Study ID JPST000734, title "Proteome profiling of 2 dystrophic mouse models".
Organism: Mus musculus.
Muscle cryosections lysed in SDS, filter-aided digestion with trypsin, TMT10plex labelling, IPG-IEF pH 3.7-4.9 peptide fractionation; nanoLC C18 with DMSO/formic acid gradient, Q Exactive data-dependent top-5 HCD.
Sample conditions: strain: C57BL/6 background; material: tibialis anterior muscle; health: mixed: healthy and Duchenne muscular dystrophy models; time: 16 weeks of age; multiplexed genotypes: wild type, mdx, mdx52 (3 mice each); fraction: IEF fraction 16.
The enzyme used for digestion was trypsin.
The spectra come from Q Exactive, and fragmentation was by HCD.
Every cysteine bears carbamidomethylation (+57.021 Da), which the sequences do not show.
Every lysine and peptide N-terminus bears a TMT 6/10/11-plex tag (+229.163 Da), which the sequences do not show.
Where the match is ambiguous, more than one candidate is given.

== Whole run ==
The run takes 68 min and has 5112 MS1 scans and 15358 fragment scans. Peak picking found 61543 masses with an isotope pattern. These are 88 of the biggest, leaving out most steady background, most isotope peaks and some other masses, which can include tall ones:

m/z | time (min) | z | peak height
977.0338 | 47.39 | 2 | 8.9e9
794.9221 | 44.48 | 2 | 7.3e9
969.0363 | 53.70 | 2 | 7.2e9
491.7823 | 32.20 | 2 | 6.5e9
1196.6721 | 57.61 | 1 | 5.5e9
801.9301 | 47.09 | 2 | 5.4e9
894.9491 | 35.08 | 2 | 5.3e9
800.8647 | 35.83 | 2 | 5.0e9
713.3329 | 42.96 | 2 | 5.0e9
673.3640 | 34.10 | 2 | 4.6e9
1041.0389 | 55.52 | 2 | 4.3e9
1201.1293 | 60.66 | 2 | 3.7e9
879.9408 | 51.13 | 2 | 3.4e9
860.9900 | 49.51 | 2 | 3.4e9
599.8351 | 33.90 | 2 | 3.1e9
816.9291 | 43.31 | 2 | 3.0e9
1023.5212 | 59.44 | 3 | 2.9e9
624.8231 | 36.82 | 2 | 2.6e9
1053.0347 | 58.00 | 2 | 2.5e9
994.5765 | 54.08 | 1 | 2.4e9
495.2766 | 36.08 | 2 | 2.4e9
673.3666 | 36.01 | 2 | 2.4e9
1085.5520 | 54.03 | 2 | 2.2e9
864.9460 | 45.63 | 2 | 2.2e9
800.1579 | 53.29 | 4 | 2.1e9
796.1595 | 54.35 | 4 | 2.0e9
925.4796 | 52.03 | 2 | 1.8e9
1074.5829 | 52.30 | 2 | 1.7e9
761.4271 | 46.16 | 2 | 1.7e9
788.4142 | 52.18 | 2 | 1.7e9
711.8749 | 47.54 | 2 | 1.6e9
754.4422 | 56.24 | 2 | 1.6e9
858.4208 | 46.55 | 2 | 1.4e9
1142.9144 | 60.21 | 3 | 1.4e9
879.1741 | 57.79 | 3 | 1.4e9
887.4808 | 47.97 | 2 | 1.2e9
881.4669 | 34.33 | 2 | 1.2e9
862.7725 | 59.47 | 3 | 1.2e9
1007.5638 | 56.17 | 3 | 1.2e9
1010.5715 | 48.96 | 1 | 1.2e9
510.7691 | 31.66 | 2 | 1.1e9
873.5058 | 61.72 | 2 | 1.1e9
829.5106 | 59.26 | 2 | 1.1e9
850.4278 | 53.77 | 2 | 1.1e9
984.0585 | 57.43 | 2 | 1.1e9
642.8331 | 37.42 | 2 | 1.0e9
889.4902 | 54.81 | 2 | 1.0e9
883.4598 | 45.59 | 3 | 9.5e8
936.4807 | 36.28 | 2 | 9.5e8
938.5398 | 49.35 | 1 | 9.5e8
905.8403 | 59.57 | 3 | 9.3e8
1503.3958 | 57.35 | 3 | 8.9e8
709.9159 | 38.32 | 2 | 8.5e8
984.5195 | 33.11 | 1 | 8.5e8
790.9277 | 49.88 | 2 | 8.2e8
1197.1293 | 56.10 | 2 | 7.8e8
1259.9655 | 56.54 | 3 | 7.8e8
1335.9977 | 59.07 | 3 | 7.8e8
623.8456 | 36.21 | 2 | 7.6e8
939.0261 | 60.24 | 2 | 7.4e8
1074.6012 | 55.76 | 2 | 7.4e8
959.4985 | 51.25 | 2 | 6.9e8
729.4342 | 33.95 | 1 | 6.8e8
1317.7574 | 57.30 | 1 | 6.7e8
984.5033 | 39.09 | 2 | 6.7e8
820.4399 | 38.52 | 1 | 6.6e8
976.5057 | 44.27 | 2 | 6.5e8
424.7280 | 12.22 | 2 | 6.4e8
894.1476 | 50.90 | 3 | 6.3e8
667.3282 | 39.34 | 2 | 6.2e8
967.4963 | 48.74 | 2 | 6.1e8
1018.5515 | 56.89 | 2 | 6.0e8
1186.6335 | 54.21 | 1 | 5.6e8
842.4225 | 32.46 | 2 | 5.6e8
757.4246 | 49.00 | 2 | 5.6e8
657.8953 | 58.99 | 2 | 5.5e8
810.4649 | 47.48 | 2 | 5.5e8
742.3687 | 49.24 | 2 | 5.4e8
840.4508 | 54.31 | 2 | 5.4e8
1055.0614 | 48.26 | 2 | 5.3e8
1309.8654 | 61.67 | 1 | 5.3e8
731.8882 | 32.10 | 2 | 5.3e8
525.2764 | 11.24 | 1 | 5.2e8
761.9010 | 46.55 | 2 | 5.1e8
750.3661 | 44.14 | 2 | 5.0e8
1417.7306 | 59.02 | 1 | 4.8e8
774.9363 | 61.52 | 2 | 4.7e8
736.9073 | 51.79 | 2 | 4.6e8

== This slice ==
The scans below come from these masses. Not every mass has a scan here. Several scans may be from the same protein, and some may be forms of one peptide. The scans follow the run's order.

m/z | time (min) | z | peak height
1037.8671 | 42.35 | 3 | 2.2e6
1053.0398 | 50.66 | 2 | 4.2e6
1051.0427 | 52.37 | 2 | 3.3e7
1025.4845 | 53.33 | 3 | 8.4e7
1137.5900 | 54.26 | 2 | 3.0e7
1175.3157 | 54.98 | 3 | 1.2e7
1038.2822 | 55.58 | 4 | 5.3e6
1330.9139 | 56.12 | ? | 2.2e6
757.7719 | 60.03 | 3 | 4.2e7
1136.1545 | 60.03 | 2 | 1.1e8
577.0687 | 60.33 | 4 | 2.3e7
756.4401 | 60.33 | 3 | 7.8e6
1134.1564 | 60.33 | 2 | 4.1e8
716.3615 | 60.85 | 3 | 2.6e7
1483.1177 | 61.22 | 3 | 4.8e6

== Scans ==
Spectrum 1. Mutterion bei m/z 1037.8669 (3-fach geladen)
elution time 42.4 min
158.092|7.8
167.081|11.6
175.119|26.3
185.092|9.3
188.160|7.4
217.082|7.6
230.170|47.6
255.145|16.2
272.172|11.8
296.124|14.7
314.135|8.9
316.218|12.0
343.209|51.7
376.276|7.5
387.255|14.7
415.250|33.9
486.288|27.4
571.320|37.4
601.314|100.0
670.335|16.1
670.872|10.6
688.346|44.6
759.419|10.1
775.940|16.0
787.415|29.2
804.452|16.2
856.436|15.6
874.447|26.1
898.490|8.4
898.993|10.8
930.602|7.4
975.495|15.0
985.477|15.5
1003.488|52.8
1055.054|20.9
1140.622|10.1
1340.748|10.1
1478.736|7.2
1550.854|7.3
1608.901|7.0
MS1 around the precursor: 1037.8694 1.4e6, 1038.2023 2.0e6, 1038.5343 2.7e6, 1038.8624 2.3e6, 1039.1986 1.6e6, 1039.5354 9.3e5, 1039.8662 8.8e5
Annotation: b4+ 601.31, b8+ 1003.49, y3+ 343.21, whole tag 230.17, b5+ 688.35, y5+ 571.32, b2+ 415.25, b6+ 787.42, b3+ 486.29, y1+ 175.12, b7+ 874.45, y18++ 1055.05, y2-NH3+ 255.15, y13++ 804.45, b5-H2O+ 670.34, y12++ 775.94, b7-H2O+ 856.44, b8-H2O+ 985.48, a8+ 975.50, internal SEP-H2O 296.12, a2+ 387.26, a1+ 316.22, y2+ 272.17, internal PS-H2O 167.08, y15++ isotope 898.99, y10++ 670.87, a6+ 759.42, y8+ 1140.62, y10+ 1340.75, internal PS 185.09, internal SEP 314.14, y15++ 898.49, y1-NH3+ 158.09, internal SE 217.08
Shortlist:
1. NAADSVSEPSESTGPITVKD[Dehydrated]DVEAPR (45%)
2. NAADSVSEPSESTGPITVKDD[Dehydrated]VEAPR (45%)
Protein: Titin (Ttn, A2ASS6)

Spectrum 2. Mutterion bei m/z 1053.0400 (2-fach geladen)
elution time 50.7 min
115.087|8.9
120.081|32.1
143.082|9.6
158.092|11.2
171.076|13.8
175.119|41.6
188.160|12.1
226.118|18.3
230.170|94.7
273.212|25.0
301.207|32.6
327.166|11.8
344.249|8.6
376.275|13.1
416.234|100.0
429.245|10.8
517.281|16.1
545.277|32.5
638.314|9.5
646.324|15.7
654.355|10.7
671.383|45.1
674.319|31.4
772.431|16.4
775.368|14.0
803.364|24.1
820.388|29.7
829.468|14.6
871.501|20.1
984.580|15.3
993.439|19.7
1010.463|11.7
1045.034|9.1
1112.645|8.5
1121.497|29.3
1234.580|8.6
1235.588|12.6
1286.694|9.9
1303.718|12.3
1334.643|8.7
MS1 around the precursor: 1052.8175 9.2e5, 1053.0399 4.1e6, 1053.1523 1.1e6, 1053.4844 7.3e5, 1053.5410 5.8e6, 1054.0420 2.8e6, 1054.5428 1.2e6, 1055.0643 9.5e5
Annotation: b2+ 416.23, whole tag 230.17, y6+ 671.38, y1+ 175.12, b1+ 301.21, b3+ 545.28, b4+ 674.32, b7+ 1121.50, a1+ 273.21, b5+ 803.36, y8+ 871.50, b6+ 993.44, internal PQ 226.12, y7+ 772.43, a3+ 517.28, a4+ 646.32, y9+ 984.58, a5+ 775.37, b8+ isotope 1235.59, internal TPQ 327.17, y1-NH3+ 158.09, y4-NH3+ 429.25, y6-NH3+ 654.36, b8+ 1234.58, y10+ 1112.65
Shortlist:
1. ADEEEW[Trp->Kynurenin]QIVTPQTGLR (90%)
Protein: Titin (Ttn, A2ASS6)

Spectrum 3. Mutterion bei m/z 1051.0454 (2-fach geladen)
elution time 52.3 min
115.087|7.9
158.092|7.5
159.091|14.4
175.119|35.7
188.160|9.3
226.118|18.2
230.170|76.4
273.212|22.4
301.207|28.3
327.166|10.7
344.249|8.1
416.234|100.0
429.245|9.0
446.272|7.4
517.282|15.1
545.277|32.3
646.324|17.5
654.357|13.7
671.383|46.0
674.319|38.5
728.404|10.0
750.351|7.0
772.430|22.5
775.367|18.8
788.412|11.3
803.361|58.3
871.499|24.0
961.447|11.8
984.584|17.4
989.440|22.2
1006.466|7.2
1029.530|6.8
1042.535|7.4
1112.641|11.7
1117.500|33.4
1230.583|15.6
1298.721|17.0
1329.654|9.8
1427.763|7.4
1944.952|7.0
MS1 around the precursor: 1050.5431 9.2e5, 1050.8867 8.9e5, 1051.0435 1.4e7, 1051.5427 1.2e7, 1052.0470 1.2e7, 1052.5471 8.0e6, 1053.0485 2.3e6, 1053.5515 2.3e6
Relative to scan 2, this peptide measures about 3.99 Da lighter. The peaks in common include that scan's b4+, b5+, y1+, y6+, y7+, y8+, y9+ and y10+. Moved by the same mass: scan 2's b6+ to 989.44, b7+ to 1117.50, b8+ to 1230.58.
Annotation: b2+ 416.23, whole tag 230.17, b5+ 803.36, y6+ 671.38, b4+ 674.32, y1+ 175.12, b7+ 1117.50, b3+ 545.28, b1+ 301.21, y8+ 871.50, y7+ 772.43, a1+ 273.21, b6+ 989.44, a5+ 775.37, internal PQ 226.12, a4+ 646.32, y9+ 984.58, y11+ 1298.72, b8+ 1230.58, a3+ 517.28, immonium W 159.09, y6-NH3+ 654.36, a6+ 961.45, y10+ 1112.64, internal TPQ 327.17, b9+ 1329.65, y4-NH3+ 429.25, y1-NH3+ 158.09, y4+ 446.27, y12+ 1427.76, prec-NH3++ 1042.54
Shortlist:
1. ADEEEWQIVTPQTGLR (99%)
Protein: Titin (Ttn, A2ASS6)

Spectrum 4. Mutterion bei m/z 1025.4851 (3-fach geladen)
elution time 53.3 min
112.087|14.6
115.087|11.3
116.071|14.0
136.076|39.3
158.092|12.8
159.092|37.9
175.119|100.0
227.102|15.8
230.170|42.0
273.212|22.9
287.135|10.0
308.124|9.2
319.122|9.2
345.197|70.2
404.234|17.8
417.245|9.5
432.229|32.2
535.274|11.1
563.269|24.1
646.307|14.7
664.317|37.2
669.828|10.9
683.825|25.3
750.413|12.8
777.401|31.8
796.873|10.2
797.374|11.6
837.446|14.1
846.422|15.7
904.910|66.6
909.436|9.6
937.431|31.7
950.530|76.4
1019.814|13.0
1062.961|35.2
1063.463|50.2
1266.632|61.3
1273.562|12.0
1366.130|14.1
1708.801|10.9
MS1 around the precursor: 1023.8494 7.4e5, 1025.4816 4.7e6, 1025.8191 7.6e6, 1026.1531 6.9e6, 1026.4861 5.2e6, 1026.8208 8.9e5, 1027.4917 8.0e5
Annotation: y1+ 175.12, y8+ 950.53, b1+ 345.20, b13++ 904.91, y12+ 1266.63, b17++ isotope 1063.46, whole tag 230.17, immonium Y 136.08, immonium W 159.09, b4+ 664.32, b17++ 1062.96, b2+ 432.23, b5+ 777.40, b6+ 937.43, b9++ 683.83, b3+ 563.27, a2+ 404.23, internal PE 227.10, b4-H2O+ 646.31, immonium R-NH3 112.09, y7+ 837.45, prec-NH3+++ 1019.81, y6+ 750.41, y1-NH3+ 158.09, y15-H2O++ 797.37, a3+ 535.27, y16+ 1708.80, b11++ 796.87, y2-NH3+ 287.14, a6+ 909.44, y3+ 417.25, internal SGY 308.12
Shortlist:
1. DSMTLCWSRPETDGGSDISGYIIER (99%)
Protein: Titin (Ttn, A2ASS6)

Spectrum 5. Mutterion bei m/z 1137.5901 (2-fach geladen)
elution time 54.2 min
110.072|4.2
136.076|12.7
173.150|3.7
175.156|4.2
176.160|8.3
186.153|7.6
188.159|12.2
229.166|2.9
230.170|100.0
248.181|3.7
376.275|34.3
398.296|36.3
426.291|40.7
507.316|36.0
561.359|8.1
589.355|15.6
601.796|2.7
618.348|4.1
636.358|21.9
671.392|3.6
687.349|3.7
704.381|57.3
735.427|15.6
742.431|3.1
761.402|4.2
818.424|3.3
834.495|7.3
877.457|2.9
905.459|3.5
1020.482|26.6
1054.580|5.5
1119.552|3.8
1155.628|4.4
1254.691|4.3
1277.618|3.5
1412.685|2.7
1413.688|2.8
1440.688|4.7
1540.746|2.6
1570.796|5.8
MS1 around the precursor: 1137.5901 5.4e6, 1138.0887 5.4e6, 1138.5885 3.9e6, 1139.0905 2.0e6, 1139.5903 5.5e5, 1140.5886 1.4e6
Annotation: whole tag 230.17, b4+ 704.38, b2+ 426.29, a2+ 398.30, y2+ 507.32, y1+ 376.28, b8+ 1020.48, y3+ 636.36, b3+ 589.36, y4+ 735.43, immonium Y 136.08, a3+ 561.36, y5+ 834.50, y13+ 1570.80, y7+ 1054.58, b12+ 1440.69, y8+ 1155.63, y9+ 1254.69, b5+ 761.40, y3-H2O+ 618.35, b9+ 1119.55, b7+ 905.46, b11+ 1277.62, b6+ 818.42, a7+ 877.46, a12+ isotope 1413.69, a12+ 1412.69
Shortlist:
1. PVYDGGSDVTGYVVEMK (99%)
Protein: Titin (Ttn, A2ASS6)

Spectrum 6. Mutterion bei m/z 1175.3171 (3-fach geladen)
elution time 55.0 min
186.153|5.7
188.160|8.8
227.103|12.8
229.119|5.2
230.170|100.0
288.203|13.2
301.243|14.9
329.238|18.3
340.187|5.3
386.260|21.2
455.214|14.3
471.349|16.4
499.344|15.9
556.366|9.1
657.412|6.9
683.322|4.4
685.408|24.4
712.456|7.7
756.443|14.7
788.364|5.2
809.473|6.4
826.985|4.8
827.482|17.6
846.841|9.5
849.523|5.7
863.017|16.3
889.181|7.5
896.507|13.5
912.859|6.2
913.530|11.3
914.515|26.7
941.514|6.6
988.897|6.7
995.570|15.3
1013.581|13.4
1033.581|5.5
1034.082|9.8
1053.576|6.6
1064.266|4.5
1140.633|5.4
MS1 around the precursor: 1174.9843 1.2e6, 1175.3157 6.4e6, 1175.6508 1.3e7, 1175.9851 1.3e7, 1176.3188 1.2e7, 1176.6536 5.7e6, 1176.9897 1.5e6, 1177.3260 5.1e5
Annotation: whole tag 230.17, b8+ 914.52, b5+ 685.41, b2+ 386.26, b1+ 329.24, b7+ 827.48, a3+ 471.35, b14++ 863.02, b3+ 499.34, b9-H2O+ 995.57, a1+ 301.24, b6+ 756.44, internal PELD 455.21, b8-H2O+ 896.51, b9+ 1013.58, internal PE 227.10, b17++ isotope 1034.08, b4+ 556.37, internal PGTVK 712.46, a5+ 657.41, internal PEDKLE 941.51, b7-H2O+ 809.47, b17++ 1033.58, internal PEL 340.19, internal LD 229.12, y7+ 788.36, internal PELDLD 683.32
Shortlist:
1. VGLGEAASVPGTVKPEDKLEAPELDLDS (90%)
Protein: Titin (Ttn, A2ASS6)

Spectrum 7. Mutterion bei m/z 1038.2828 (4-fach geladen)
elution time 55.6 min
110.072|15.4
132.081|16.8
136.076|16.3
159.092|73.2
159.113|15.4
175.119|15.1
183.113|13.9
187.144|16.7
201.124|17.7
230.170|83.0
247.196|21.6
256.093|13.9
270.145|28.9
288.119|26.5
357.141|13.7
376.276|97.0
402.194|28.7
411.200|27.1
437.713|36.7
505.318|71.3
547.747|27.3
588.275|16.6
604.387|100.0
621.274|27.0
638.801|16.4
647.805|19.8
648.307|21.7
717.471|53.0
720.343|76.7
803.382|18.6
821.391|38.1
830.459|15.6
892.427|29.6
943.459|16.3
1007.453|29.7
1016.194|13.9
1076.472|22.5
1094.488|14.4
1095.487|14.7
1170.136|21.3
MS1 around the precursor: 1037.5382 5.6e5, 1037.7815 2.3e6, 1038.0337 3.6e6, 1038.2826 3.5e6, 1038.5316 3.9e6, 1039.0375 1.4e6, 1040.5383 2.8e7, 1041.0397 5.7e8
Annotation: y3+ 604.39, y1+ 376.28, whole tag 230.17, b4+ 720.34, immonium W 159.09, y2+ 505.32, y4+ 717.47, b5+ 821.39, b7+ 1007.45, b6+ 892.43, b3+ 621.27, internal TAD 288.12, b8-H2O+ 1076.47, y17++ 1170.14, b5-H2O+ 803.38, internal VT 201.12, b7-CH4SO+ 943.46, immonium Y 136.08, internal PPKYD 830.46, b8+ isotope 1095.49, b8+ 1094.49, internal VT-H2O 183.11
Shortlist:
1. M[Oxidation]DEVTADSVTLSWEPPKYDGGSSINNYIVEK at M+2 (90%)
Protein: Titin (Ttn, A2ASS6)

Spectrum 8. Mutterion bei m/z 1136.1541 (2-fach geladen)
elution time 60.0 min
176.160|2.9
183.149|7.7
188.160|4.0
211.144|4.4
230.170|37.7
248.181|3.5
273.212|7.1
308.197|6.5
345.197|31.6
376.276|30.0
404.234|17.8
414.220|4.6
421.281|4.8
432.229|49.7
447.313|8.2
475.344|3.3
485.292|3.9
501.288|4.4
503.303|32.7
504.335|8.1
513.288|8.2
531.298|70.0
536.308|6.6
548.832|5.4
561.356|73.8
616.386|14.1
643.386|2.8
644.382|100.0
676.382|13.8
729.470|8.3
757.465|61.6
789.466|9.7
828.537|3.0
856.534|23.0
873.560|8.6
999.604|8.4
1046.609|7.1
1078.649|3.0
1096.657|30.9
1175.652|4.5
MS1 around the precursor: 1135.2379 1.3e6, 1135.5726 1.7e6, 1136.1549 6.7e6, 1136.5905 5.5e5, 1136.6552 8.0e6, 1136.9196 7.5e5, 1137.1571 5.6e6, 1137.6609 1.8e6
Annotation: b4+ 644.38, y4+ 561.36, b3+ 531.30, b5+ 757.47, b2+ 432.23, whole tag 230.17, a3+ 503.30, b1+ 345.20, y9+ 1096.66, y1+ 376.28, b6+ 856.53, a2+ 404.23, a4+ 616.39, y5+ 676.38, y6+ 789.47, y8+ 999.60, a5+ 729.47, y2+ 447.31, b3-H2O+ 513.29, y3+ 504.34, internal PI-CO 183.15, b7+ 1046.61, internal PPIID 536.31, internal PPI 308.20, y9++ 548.83, internal PPII 421.28, b2-H2O+ 414.22, b8+ 1175.65, internal PI 211.14, y9-H2O+ 1078.65, a6+ 828.54
Shortlist:
1. DSVLLVW[Trp->Kynurenin]EPPIIDGGAK (90%)
Protein: Titin (Ttn, A2ASS6)

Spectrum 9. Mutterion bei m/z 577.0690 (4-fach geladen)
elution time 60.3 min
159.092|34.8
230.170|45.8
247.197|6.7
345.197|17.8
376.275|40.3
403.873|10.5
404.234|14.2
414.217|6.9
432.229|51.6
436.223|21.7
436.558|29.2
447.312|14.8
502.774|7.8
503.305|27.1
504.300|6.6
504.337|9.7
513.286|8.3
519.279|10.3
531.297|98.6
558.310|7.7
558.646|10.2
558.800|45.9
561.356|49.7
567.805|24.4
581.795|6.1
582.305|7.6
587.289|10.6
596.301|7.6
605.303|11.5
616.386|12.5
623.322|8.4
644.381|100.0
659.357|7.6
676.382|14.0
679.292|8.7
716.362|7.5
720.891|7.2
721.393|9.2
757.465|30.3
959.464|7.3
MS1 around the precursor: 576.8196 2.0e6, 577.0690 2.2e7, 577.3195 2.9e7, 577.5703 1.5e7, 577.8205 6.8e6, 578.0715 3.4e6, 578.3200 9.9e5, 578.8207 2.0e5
Against scan 8, this peptide measures about 33.95 Da heavier. Recurring here: that scan's b2+, b3+, b4+, b5+, y1+, y2+, y3+ and y4+.
Annotation: b4+ 644.38, b3+ 531.30, b2+ 432.23, y4+ 561.36, y9-H2O++ 558.80, whole tag 230.17, y1+ 376.28, immonium W 159.09, b5+ 757.47, a3+ 503.31, y9++ 567.81, b1+ 345.20, y2+ 447.31, a2+ 404.23, a4+ 616.39, y8++ 519.28, y3+ 504.34, y10-H2O++ 623.32, b3-H2O+ 513.29, y11-H2O++ 716.36
Shortlist:
1. DSVLLVWEPPIIDGGAK and a calcium ion in place of two protons (+37.947 Da), position not fixed by the fragments (90%)
Protein: Titin (Ttn, A2ASS6)

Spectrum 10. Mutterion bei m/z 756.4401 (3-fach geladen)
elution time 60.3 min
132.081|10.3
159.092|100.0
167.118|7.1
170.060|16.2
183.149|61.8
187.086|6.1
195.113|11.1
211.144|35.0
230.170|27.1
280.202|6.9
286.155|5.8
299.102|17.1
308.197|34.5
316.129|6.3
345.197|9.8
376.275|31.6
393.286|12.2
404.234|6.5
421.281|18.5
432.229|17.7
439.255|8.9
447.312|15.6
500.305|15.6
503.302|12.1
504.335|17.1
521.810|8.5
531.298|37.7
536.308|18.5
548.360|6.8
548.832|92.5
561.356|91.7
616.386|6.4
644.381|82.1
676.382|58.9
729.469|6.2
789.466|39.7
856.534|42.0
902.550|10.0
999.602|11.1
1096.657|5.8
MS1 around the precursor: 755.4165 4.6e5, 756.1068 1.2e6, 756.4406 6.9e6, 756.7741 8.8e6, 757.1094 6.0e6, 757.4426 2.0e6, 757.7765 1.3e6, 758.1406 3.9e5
Relative to scan 8, the neutral mass is about 4.00 Da lighter. The peaks in common include scan 8's y2+, y3+, y4+, y5+, y6+, y8+, y9+ and y9++.
Annotation: immonium W 159.09, y9++ 548.83, y4+ 561.36, b4+ 644.38, internal PI-CO 183.15, y5+ 676.38, b6+ 856.53, y6+ 789.47, b3+ 531.30, internal PI 211.14, internal PPI 308.20, y1+ 376.28, whole tag 230.17, internal PPII 421.28, internal PPIID 536.31, b2+ 432.23, y3+ 504.34, y8++ 500.31, y2+ 447.31, a3+ 503.30, internal PP 195.11, y8+ 999.60, y7+ 902.55, b1+ 345.20, internal PIID 439.26, internal PP-CO 167.12, a2+ 404.23, a4+ 616.39, internal WE 316.13, y9+ 1096.66, internal VW 286.16
Shortlist:
1. DSVLLVWEPPIIDGGAK (99%)
Protein: Titin (Ttn, A2ASS6)

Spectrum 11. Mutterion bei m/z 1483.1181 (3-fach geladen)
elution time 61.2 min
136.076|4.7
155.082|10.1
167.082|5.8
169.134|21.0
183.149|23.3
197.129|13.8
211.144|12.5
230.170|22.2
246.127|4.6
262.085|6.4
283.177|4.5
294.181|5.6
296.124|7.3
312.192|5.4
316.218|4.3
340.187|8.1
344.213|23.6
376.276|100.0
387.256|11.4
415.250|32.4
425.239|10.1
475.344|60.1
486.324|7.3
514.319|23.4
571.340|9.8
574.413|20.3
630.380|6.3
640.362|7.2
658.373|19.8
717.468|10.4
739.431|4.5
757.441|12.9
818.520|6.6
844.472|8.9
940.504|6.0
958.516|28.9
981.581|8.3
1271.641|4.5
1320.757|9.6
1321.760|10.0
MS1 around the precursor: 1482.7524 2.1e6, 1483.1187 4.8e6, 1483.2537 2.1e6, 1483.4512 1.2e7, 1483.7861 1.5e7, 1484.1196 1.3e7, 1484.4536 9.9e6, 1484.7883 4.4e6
Annotation: y1+ 376.28, y2+ 475.34, b2+ 415.25, b8+ 958.52, b1+ 344.21, b3+ 514.32, internal PI-CO 183.15, whole tag 230.17, internal PV-CO 169.13, y3+ 574.41, b5+ 658.37, internal PV 197.13, b6+ 757.44, internal PI 211.14, a2+ 387.26, y4+ 717.47, internal PVID 425.24, internal GP 155.08, y9+ isotope 1321.76, b4+ 571.34, y9+ 1320.76, b7+ 844.47, y6+ 981.58, internal PLE 340.19, a3+ 486.32, b5-H2O+ 640.36, y5+ 818.52, internal TC 262.09, a5+ 630.38, b8-H2O+ 940.50, internal PIT-H2O 294.18, internal PIT 312.19, immonium Y 136.08, b6-H2O+ 739.43, b11+ 1271.64, a1+ 316.22
Shortlist:
1. NAVGSVSNPSEVVGPITCIDSYGGPVIDLPLEYTE[Methyl]VVK (40%)
Protein: Titin (Ttn, A2ASS6), if the peptide is right

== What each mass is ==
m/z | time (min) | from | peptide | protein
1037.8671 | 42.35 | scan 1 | NAADSVSEPSESTGPITVKD[Dehydrated]DVEAPR (site uncertain) | Ttn
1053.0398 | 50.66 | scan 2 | ADEEEW[Trp->Kynurenin]QIVTPQTGLR | Ttn
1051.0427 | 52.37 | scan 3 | ADEEEWQIVTPQTGLR | Ttn
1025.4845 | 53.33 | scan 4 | DSMTLCWSRPETDGGSDISGYIIER | Ttn
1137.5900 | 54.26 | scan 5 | PVYDGGSDVTGYVVEMK | Ttn
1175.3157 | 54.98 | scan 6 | VGLGEAASVPGTVKPEDKLEAPELDLDS | Ttn
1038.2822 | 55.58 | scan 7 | M[Oxidation]DEVTADSVTLSWEPPKYDGGSSINNYIVEK at M+2 | Ttn
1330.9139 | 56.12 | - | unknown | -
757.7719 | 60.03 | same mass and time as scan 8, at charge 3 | DSVLLVW[Trp->Kynurenin]EPPIIDGGAK | Ttn
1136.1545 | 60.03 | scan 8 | DSVLLVW[Trp->Kynurenin]EPPIIDGGAK | Ttn
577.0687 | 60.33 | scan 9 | DSVLLVWEPPIIDGGAK + a calcium ion in place of two protons (+37.947 Da) (site open) | Ttn
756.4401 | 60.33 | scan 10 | DSVLLVWEPPIIDGGAK | Ttn
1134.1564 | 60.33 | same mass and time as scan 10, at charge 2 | DSVLLVWEPPIIDGGAK | Ttn
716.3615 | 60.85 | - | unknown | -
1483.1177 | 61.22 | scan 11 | NAVGSVSNPSEVVGPITCIDSYGGPVIDLPLEYTE[Methyl]VVK (only a guess) | Ttn, if the peptide is right

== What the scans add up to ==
- Scans 1, 2, 3, 4, 5, 6, 7, 8, 9 and 10: 7 peptides of Titin (Ttn, A2ASS6). These scans cover residues 24039-24069, 25750-25765, 25790-25817, 25919-25935, 27552-27577, 27786-27810 and 28979-28995 of its 35213 residues. Scan 11 may belong here too.